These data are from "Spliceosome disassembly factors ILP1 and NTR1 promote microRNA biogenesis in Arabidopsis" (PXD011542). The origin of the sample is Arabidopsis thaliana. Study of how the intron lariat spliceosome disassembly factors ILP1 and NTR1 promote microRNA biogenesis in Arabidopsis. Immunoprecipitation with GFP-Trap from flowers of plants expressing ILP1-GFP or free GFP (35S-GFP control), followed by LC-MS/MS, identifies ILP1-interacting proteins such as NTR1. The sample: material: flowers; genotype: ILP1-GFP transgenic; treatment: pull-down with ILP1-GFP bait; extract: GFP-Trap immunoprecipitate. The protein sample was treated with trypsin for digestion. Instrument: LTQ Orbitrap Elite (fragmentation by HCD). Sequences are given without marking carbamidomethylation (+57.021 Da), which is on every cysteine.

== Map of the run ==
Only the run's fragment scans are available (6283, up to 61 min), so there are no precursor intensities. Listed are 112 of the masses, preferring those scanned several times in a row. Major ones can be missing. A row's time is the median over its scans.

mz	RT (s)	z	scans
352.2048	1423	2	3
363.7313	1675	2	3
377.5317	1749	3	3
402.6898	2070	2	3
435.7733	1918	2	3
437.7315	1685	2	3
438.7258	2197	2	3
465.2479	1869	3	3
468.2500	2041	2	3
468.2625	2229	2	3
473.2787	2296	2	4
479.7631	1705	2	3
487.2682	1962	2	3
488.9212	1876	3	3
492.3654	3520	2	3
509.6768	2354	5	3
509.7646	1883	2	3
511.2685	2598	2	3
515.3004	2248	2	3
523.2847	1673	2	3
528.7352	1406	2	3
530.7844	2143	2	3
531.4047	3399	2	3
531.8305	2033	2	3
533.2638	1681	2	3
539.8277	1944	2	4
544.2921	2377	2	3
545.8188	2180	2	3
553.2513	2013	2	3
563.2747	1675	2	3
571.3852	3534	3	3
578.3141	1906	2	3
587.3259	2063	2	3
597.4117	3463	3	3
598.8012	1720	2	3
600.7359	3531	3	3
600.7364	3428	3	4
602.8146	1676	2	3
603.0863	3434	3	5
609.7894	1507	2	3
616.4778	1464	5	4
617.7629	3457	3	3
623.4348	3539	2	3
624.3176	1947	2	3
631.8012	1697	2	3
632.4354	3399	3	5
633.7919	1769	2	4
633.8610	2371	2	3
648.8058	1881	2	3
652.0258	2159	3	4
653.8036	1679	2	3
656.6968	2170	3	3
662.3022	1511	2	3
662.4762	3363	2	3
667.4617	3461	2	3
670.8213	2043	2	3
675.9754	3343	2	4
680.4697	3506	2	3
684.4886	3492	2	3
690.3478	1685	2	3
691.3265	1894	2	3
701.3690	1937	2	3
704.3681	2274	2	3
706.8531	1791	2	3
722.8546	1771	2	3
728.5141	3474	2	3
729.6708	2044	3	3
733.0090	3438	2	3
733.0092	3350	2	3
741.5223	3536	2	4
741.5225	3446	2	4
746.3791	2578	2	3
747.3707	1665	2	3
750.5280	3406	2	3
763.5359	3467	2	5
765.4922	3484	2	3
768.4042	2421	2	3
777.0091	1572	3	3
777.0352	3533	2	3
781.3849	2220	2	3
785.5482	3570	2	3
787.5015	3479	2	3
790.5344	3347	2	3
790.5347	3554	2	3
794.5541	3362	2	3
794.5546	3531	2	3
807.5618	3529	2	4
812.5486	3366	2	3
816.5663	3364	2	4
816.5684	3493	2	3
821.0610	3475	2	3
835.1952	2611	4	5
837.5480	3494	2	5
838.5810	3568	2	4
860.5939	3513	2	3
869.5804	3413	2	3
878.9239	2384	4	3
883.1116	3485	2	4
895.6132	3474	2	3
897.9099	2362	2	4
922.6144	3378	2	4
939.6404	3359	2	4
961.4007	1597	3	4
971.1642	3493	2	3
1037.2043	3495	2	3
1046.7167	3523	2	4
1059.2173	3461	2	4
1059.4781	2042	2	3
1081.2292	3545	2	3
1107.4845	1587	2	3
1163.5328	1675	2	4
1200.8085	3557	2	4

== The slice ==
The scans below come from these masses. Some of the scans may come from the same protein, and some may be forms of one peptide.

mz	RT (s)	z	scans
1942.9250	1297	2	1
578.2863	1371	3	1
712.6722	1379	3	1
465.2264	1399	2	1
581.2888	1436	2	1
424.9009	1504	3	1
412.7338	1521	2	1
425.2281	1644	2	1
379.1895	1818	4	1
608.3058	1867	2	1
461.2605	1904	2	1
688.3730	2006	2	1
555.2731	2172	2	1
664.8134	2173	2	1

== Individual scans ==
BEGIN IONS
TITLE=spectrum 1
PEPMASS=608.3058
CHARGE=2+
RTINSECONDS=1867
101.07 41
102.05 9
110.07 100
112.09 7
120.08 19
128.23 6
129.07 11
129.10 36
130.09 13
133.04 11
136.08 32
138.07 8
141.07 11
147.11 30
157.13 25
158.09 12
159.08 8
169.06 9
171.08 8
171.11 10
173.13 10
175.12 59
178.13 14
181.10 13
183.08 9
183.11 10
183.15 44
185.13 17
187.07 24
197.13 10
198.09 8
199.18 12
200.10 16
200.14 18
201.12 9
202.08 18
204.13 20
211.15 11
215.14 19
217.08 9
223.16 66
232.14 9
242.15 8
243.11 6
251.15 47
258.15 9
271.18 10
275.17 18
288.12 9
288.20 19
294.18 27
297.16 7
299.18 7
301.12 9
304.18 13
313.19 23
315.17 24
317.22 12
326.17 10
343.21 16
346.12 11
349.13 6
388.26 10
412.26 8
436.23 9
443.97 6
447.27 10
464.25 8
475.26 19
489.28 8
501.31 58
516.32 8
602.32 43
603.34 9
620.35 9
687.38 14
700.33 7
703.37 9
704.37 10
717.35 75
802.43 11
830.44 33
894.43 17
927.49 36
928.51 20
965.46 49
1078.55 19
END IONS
Candidates, best first: {"HLANCAIGFGR": "95%"}
Protein: Probable pectate lyase 20 (At5g48900, Q93WF1)
Peak labels: immonium H at 110.07, a2 at 223.16, y1 at 175.12, y9 at 965.46, b2 at 251.15, y10 at 1078.55, immonium F at 120.08, y8 at 894.43, b3-H2O at 304.18, y1-NH3 at 158.09, int. ANC at 346.12, immonium C(cam) at 133.04, y2 at 232.14, b4 at 436.23, y6-NH3 at 603.34, y6 at 620.35, int. AIG at 242.15, immonium R-NH3 at 112.09
Apparently also in the isolation window: ADTPIDANEIR/2 at m/z 607.80, with b2 at 187.07, b3 at 288.12, y2 at 288.20, y5 at 602.32, y6 at 717.35, y7 at 830.44, y8 at 927.49

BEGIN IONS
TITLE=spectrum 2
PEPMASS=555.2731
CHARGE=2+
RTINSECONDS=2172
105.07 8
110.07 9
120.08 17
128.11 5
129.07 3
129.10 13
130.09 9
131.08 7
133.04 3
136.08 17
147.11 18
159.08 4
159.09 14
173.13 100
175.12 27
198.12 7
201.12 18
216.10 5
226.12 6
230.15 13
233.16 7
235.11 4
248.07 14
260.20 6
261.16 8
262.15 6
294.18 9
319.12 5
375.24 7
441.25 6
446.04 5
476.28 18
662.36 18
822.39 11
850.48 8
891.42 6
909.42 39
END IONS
Candidates, best first: {"SISCWTLSR": "99%"}
Protein: Transportin-1 (TRN1, Q8H0U4)
Peak labels: a2 at 173.13, y7 at 909.42, y1 at 175.12, y5 at 662.36, b2 at 201.12, y4 at 476.28, int. SC at 248.07, immonium W at 159.09, y6 at 822.39, y3 at 375.24, y7-H2O at 891.42, y2 at 262.15, immonium C(cam) at 133.04

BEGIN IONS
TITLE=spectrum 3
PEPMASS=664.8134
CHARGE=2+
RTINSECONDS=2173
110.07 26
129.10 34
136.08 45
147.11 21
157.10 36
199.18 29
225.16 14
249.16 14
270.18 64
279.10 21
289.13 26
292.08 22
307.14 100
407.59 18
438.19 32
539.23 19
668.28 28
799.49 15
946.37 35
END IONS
Candidates, best first: {"VGLIYDETMCK": "99%"}
Protein: Histone deacetylase 5 (HDA5, Q8RX28)
Peak labels: y2 at 307.14, b3 at 270.18, immonium Y at 136.08, b2 at 157.10, y7 at 946.37, a2 at 129.10, y3 at 438.19, y5 at 668.28, y2-H2O at 289.13, int. MC at 292.08, y1 at 147.11, int. YD at 279.10, y4 at 539.23

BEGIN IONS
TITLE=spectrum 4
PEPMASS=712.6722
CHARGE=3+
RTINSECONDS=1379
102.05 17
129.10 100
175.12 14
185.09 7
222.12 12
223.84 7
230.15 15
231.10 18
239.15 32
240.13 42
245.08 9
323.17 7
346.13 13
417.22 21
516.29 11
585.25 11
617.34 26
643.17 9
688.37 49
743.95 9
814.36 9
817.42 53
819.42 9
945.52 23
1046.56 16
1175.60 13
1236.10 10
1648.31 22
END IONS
Candidates, best first: {"QKTEDETEETKEATVNQR": "99%"}
Protein: Small RNA degrading nuclease 3 (SDN3, Q8RXK2)
Peak labels: y7 at 817.42, y6 at 688.37, b2-NH3 at 240.13, b2-H2O at 239.15, y5 at 617.34, y8 at 945.52, y3 at 417.22, int. TE at 231.10, immonium E at 102.05, y9 at 1046.56, int. KT at 230.15, y1 at 175.12, y10 at 1175.60, int. TED at 346.13, b5-NH3 at 585.25, y4 at 516.29, int. ED at 245.08, b7-H2O at 814.36

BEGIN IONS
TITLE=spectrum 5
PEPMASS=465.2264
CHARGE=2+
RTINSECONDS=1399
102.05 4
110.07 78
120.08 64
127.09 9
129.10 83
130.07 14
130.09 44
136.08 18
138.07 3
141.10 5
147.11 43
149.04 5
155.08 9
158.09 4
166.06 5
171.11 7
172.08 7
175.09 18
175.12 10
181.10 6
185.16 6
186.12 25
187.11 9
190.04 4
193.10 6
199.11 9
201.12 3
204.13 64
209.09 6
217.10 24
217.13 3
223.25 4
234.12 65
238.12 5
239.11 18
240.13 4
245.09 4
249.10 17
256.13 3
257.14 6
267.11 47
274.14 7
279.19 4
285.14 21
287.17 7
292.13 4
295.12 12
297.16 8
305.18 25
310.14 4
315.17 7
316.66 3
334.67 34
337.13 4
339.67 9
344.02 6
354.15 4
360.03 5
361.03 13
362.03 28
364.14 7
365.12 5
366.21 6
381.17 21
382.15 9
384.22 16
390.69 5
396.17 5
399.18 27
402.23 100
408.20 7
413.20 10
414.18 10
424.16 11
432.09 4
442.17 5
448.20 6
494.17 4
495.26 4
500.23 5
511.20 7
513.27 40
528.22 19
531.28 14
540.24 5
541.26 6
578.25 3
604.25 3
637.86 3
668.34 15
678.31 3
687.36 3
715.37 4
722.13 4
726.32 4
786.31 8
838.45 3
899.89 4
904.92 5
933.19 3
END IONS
Candidates, best first: {"NFHEPTGK": "99%"}
Protein: Probable cysteine protease RDL3 (RDL3, Q9LXW3)
Peak labels: y4 at 402.23, y1-H2O at 129.10, immonium H at 110.07, a2 at 234.12, immonium F at 120.08, y2 at 204.13, int. HE at 267.11, y1-NH3 at 130.09, y1 at 147.11, y5-H2O at 513.27, y6²⁺ at 334.67, b3 at 399.18, y3 at 305.18, y2-H2O at 186.12, int. FH at 285.14, b3-H2O at 381.17, b4 at 528.22, int. HE-CO at 239.11, int. HE-H2O at 249.10, y4-H2O at 384.22, y6 at 668.34, y5 at 531.28, int. FHE at 414.18, b3-NH3 at 382.15, y2-NH3 at 187.11, int. PT at 199.11, y7²⁺ at 408.20, b4-NH3 at 511.20, y3-H2O at 287.17, int. PT-CO at 171.11, y5-H2O²⁺ at 257.14, int. PT-H2O at 181.10, a4 at 500.23, int. PTG-H2O at 238.12, int. FHE-H2O at 396.17, immonium E at 102.05, b2-NH3 at 245.09, b6 at 726.32, int. PTG at 256.13

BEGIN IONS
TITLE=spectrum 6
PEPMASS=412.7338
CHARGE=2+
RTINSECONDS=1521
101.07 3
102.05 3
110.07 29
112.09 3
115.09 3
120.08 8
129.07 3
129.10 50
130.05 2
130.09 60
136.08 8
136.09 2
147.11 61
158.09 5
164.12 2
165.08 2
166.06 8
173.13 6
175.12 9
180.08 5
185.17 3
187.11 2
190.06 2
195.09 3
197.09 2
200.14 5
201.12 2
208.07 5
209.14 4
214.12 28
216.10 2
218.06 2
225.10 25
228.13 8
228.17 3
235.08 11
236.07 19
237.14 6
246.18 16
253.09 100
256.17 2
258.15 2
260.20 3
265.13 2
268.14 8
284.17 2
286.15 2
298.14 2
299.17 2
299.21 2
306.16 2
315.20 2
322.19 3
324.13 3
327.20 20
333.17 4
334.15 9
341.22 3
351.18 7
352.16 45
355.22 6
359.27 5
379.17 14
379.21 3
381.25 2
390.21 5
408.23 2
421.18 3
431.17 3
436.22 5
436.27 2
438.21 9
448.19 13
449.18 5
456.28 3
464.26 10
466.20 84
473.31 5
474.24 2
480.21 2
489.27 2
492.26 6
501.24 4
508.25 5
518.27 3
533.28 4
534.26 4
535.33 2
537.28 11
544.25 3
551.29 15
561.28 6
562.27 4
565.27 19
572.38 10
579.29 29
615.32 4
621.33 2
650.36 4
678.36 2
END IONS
Candidates, best first: {"DHVNLVK": "99%"}
Protein: Histone deacetylase 5 (HDA5, Q8RX28)
Peak labels: b2 at 253.09, b4 at 466.20, y1 at 147.11, y1-NH3 at 130.09, y1-H2O at 129.10, b3 at 352.16, b5 at 579.29, immonium H at 110.07, int. VN at 214.12, a2 at 225.10, int. VNL at 327.20, y2 at 246.18, a5 at 551.29, b4-H2O at 448.19, b2-H2O at 235.08, int. HVNL at 464.26, y5 at 572.38, b3-H2O at 334.15, a4 at 438.21, int. NL at 228.13, int. HVN at 351.18, b5-H2O at 561.28, y6²⁺ at 355.22, y4 at 473.31, int. NL-CO at 200.14, b4-NH3 at 449.18, y3 at 359.27, a6 at 650.36, b5-NH3 at 562.27, y4-NH3 at 456.28, y2-H2O at 228.17, b6 at 678.36

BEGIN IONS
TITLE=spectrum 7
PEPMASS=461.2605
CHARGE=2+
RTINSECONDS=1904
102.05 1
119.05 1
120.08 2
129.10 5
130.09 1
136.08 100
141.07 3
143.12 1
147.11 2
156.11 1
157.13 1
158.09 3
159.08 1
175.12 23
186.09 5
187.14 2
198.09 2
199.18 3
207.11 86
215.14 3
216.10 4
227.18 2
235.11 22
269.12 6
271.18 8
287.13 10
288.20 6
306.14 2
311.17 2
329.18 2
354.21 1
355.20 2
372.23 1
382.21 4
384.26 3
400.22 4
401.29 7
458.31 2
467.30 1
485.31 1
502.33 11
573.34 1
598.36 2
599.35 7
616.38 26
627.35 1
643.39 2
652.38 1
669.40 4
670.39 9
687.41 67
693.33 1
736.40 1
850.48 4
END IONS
Candidates, best first: {"AYANTLIR": "99%"}
Protein: Histone deacetylase 5 (HDA5, Q8RX28)
Peak labels: immonium Y at 136.08, a2 at 207.11, y6 at 687.41, y5 at 616.38, y1 at 175.12, b2 at 235.11, y4 at 502.33, int. ANT at 287.13, y6-NH3 at 670.39, y2-NH3 at 271.18, y5-NH3 at 599.35, y3 at 401.29, int. ANT-H2O at 269.12, y2 at 288.20, int. AN at 186.09, int. ANTL at 400.22, y7 at 850.48, int. NT at 216.10, y6-H2O at 669.40, y1-NH3 at 158.09, y3-NH3 at 384.26, int. TL at 215.14, int. LI-CO at 199.18, y5-H2O at 598.36, int. NTL-H2O at 311.17, int. NTL at 329.18, int. TL-CO at 187.14, int. LI at 227.18, b3 at 306.14, int. NT-H2O at 198.09, y4-NH3 at 485.31

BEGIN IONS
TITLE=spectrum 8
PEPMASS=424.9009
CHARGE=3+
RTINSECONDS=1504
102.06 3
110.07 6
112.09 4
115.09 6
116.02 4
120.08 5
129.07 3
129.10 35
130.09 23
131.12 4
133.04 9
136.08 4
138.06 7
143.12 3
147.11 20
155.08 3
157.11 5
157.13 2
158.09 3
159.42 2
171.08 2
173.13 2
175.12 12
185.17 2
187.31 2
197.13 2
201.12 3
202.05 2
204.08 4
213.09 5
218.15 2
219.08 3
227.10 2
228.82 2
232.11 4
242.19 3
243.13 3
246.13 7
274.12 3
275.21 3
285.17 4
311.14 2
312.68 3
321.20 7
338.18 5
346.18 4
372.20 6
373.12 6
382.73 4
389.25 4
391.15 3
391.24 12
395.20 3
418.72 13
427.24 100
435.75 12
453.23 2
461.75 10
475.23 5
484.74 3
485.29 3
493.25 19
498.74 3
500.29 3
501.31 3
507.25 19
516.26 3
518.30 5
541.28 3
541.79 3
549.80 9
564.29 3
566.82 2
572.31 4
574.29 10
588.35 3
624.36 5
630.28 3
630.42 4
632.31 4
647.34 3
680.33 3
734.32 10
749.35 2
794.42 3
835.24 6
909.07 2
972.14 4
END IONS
Candidates, best first: {"RQSLRPDCIK": "98%"}
Protein: Eukaryotic initiation factor 4A-2 (TIF4A-2, P41377)
Peak labels: b7²⁺ at 427.24, y1-H2O at 129.10, y1-NH3 at 130.09, y1 at 147.11, b8²⁺ at 507.25, b7-NH3²⁺ at 418.72, immonium C(cam) at 133.04, b5²⁺ at 321.20, b3 at 372.20, int. PDC at 373.12, b5-NH3 at 624.36, y5 at 632.31, immonium R-NH3 at 112.09, b2 at 285.17, y2-H2O at 242.19, b8-NH3²⁺ at 498.74, b4 at 485.29, b5-NH3²⁺ at 312.68

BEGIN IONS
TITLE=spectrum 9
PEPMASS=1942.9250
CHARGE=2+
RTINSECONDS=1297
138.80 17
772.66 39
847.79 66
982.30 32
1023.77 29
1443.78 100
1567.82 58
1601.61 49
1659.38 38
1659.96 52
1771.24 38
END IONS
Candidates, best first: no confident match

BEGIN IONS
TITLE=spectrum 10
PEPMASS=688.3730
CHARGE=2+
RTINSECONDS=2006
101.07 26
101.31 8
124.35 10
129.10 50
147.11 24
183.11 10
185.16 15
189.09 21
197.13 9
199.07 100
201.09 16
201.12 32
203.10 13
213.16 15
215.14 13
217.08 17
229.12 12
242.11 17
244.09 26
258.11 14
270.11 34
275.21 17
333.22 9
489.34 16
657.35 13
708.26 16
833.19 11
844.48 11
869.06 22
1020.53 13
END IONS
Candidates, best first: unknown

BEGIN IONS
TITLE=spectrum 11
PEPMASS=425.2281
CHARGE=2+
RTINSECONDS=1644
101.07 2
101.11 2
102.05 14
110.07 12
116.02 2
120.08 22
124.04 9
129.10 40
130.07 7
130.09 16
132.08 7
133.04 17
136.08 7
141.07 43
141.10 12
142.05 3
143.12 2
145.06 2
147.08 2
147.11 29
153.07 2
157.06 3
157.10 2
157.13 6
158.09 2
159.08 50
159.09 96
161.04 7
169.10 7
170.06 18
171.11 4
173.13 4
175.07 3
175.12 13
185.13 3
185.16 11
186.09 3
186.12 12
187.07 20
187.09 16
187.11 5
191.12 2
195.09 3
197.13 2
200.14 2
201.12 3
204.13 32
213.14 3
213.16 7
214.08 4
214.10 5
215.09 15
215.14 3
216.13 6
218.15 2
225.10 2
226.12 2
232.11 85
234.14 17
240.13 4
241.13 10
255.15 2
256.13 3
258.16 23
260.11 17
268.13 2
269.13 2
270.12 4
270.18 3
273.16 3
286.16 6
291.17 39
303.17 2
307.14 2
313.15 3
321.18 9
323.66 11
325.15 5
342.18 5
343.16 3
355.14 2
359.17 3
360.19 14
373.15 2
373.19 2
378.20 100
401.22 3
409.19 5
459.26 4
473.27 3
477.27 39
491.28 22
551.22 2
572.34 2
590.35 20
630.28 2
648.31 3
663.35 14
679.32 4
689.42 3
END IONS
Candidates, best first: {"CVVLGSSK": "99%"}
Protein: Histone deacetylase 5 (HDA5, Q8RX28)
Peak labels: y4 at 378.20, a2 at 232.11, y1-H2O at 129.10, y1 at 147.11, y5 at 491.28, y6 at 590.35, a1 at 133.04, y2 at 234.14, b2 at 260.11, y1-NH3 at 130.09, y4-H2O at 360.19, y3 at 321.18, y2-H2O at 216.13, y5-H2O at 473.27, int. VLG at 270.18, b3 at 359.17, y7 at 689.42, immonium K at 101.11, y3-H2O at 303.17, y6-H2O at 572.34

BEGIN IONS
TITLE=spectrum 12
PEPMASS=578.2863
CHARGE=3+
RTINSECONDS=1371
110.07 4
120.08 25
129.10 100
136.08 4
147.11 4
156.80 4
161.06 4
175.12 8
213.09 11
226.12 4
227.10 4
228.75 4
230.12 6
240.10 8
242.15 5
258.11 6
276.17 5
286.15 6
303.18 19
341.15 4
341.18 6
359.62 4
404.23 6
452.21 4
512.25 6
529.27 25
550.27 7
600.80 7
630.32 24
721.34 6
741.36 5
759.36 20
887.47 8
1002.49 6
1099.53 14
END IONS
Candidates, best first: {"FKQETPDKETPEQR": "98%"}
Protein: Small RNA degrading nuclease 3 (SDN3, Q8RXK2)
Peak labels: immonium F at 120.08, y4 at 529.27, y5 at 630.32, y6 at 759.36, y2 at 303.18, y9 at 1099.53, int. PD at 213.09, int. QE-H2O at 240.10, y7 at 887.47, y1 at 175.12, y9²⁺ at 550.27, y10²⁺ at 600.80, y4-NH3 at 512.25, int. QE at 258.11, b3 at 404.23, y2-NH3 at 286.15, y8 at 1002.49, int. PDK at 341.18, y6-H2O at 741.36, b2 at 276.17, int. PE at 227.10

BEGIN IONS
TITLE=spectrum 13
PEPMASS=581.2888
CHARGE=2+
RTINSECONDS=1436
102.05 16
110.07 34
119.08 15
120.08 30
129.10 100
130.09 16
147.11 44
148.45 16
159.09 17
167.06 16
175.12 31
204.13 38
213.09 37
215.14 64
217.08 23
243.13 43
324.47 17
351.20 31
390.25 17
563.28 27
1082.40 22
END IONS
Candidates, best first: no peptide assigned

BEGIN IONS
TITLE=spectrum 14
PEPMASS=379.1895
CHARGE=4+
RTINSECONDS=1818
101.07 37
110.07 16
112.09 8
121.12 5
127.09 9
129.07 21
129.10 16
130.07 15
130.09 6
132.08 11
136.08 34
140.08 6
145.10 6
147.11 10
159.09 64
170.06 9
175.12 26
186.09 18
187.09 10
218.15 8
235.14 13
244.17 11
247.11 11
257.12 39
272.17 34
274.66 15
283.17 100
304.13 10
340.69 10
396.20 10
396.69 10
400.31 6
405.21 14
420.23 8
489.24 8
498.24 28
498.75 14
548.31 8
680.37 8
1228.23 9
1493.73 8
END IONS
Candidates, best first: {"AGQYVWEDHRPR": "90%"}
Protein: Metacaspase-1 (AMC1, Q7XJE6)
Peak labels: y4²⁺ at 283.17, immonium W at 159.09, b3 at 257.12, a2 at 101.07, y2 at 272.17, immonium Y at 136.08, y7²⁺ at 498.24, y1 at 175.12, b2 at 129.07, int. GQ at 186.09, immonium H at 110.07, y4-NH3²⁺ at 274.66, y6²⁺ at 405.21, y6-H2O²⁺ at 396.20, y6-NH3²⁺ at 396.69, y5²⁺ at 340.69, immonium R-NH3 at 112.09, y7-H2O²⁺ at 489.24

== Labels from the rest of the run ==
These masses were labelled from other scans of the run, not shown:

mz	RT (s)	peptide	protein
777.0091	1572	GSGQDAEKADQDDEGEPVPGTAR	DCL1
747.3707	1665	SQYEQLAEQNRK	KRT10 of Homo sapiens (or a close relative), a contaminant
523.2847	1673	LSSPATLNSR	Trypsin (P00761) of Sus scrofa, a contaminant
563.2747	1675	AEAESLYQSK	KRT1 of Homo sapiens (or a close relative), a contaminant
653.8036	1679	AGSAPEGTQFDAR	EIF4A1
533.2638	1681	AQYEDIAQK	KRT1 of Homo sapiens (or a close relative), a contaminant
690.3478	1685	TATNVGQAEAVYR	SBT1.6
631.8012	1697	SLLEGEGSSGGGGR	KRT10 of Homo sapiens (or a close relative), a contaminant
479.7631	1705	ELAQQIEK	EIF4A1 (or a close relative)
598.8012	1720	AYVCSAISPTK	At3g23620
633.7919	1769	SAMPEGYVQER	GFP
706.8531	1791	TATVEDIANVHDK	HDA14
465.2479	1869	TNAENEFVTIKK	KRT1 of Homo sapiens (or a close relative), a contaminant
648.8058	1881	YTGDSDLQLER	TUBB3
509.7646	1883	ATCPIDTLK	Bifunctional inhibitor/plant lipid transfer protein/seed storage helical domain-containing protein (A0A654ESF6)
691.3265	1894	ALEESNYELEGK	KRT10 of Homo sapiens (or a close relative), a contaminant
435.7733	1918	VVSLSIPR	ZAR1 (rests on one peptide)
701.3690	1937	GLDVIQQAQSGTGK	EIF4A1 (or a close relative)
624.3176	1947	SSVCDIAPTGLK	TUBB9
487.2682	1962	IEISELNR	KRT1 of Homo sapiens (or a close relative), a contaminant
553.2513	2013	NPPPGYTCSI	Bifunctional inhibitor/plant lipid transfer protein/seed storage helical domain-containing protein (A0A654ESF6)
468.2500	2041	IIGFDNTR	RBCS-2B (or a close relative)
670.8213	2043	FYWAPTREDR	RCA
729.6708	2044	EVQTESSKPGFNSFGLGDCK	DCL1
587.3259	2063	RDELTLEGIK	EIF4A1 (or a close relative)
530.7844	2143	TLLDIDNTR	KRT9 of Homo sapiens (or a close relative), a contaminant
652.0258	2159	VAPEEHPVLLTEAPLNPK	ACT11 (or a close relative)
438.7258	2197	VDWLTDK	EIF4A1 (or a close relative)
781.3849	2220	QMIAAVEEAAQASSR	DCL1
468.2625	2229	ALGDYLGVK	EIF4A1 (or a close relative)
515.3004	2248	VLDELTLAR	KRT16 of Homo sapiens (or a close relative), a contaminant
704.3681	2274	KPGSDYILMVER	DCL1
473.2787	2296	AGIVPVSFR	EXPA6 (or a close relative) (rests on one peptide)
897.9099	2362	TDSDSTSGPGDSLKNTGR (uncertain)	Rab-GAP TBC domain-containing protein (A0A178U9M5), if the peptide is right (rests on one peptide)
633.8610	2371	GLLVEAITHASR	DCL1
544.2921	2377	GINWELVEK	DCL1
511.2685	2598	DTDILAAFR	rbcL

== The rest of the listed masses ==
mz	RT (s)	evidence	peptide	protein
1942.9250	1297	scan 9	unknown	-
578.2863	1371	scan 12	FKQETPDKETPEQR	SDN3
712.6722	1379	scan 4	QKTEDETEETKEATVNQR	SDN3
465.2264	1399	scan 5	NFHEPTGK	RDL3
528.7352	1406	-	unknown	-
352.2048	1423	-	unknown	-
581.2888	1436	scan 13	unknown	-
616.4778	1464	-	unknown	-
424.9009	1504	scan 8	RQSLRPDCIK	TIF4A-2
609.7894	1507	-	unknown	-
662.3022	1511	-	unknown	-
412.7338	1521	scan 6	DHVNLVK	HDA5
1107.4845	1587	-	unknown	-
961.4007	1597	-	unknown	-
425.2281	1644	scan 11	CVVLGSSK	HDA5
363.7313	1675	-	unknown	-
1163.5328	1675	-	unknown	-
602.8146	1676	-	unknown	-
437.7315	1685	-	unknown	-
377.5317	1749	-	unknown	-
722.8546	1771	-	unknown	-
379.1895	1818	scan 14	AGQYVWEDHRPR	AMC1
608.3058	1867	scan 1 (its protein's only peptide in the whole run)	HLANCAIGFGR	At5g48900 (rests on one peptide)
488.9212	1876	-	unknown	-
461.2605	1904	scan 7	AYANTLIR	HDA5
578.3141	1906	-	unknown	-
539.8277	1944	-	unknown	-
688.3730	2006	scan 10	unknown	-
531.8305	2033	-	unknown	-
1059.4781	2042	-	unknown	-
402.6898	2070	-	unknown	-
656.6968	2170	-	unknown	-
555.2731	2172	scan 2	SISCWTLSR	TRN1
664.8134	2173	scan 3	VGLIYDETMCK	HDA5
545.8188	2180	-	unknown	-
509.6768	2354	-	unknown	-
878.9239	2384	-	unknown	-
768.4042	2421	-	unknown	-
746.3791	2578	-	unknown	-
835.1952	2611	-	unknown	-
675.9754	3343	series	likely an ethoxylated polymer, in a series 44.026 Da apart in neutral mass	-
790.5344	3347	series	likely an ethoxylated polymer, in a series 44.026 Da apart in neutral mass	-
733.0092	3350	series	likely an ethoxylated polymer, in a series 44.026 Da apart in neutral mass	-
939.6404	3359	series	likely an ethoxylated polymer, in a series 44.026 Da apart in neutral mass	-
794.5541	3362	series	likely an ethoxylated polymer, in a series 44.026 Da apart in neutral mass	-
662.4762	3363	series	likely an ethoxylated polymer, in a series 44.026 Da apart in neutral mass	-
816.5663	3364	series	likely an ethoxylated polymer, in a series 44.026 Da apart in neutral mass	-
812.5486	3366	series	likely an ethoxylated polymer, in a series 44.026 Da apart in neutral mass	-
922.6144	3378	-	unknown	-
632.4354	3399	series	likely an ethoxylated polymer, in a series 44.026 Da apart in neutral mass	-
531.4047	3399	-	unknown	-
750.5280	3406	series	likely an ethoxylated polymer, in a series 44.026 Da apart in neutral mass	-
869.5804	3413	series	likely an ethoxylated polymer, in a series 44.026 Da apart in neutral mass	-
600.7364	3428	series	likely an ethoxylated polymer, in a series 44.026 Da apart in neutral mass	-
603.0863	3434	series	likely an ethoxylated polymer, in a series 44.026 Da apart in neutral mass	-
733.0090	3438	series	likely an ethoxylated polymer, in a series 44.026 Da apart in neutral mass	-
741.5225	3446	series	likely an ethoxylated polymer, in a series 44.026 Da apart in neutral mass	-
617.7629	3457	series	likely an ethoxylated polymer, in a series 44.026 Da apart in neutral mass	-
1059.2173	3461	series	likely an ethoxylated polymer, in a series 44.026 Da apart in neutral mass	-
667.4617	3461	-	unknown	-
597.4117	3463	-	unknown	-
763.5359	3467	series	likely an ethoxylated polymer, in a series 44.026 Da apart in neutral mass	-
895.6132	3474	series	likely an ethoxylated polymer, in a series 44.026 Da apart in neutral mass	-
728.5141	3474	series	likely an ethoxylated polymer, in a series 44.026 Da apart in neutral mass	-
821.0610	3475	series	likely an ethoxylated polymer, in a series 44.026 Da apart in neutral mass	-
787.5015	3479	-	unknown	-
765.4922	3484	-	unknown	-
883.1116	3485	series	likely an ethoxylated polymer, in a series 44.026 Da apart in neutral mass	-
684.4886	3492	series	likely an ethoxylated polymer, in a series 44.026 Da apart in neutral mass	-
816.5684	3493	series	likely an ethoxylated polymer, in a series 44.026 Da apart in neutral mass	-
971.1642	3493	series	likely an ethoxylated polymer, in a series 44.026 Da apart in neutral mass	-
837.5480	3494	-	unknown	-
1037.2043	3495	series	likely an ethoxylated polymer, in a series 44.026 Da apart in neutral mass	-
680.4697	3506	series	likely an ethoxylated polymer, in a series 44.026 Da apart in neutral mass	-
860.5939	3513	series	likely an ethoxylated polymer, in a series 44.026 Da apart in neutral mass	-
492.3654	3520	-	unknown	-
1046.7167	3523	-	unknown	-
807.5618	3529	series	likely an ethoxylated polymer, in a series 44.026 Da apart in neutral mass	-
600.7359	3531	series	likely an ethoxylated polymer, in a series 44.026 Da apart in neutral mass	-
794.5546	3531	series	likely an ethoxylated polymer, in a series 44.026 Da apart in neutral mass	-
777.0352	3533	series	likely an ethoxylated polymer, in a series 44.026 Da apart in neutral mass	-
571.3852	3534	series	likely an ethoxylated polymer, in a series 44.026 Da apart in neutral mass	-
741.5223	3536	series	likely an ethoxylated polymer, in a series 44.026 Da apart in neutral mass	-
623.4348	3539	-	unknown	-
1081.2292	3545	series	likely an ethoxylated polymer, in a series 44.026 Da apart in neutral mass	-
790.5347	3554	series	likely an ethoxylated polymer, in a series 44.026 Da apart in neutral mass	-
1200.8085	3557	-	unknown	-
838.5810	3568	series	likely an ethoxylated polymer, in a series 44.026 Da apart in neutral mass	-
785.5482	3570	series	likely an ethoxylated polymer, in a series 44.026 Da apart in neutral mass	-

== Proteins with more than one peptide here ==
- Scans 3, 6, 7 and 11: 4 peptides of Histone deacetylase 5 (HDA5, Q8RX28). These scans cover residues 27-37, 69-76, 89-95 and 628-635 of its 660 residues.
- Scans 4 and 12: 2 peptides of Small RNA degrading nuclease 3 (SDN3, Q8RXK2). These scans cover residues 90-103 and 447-464 of its 782 residues.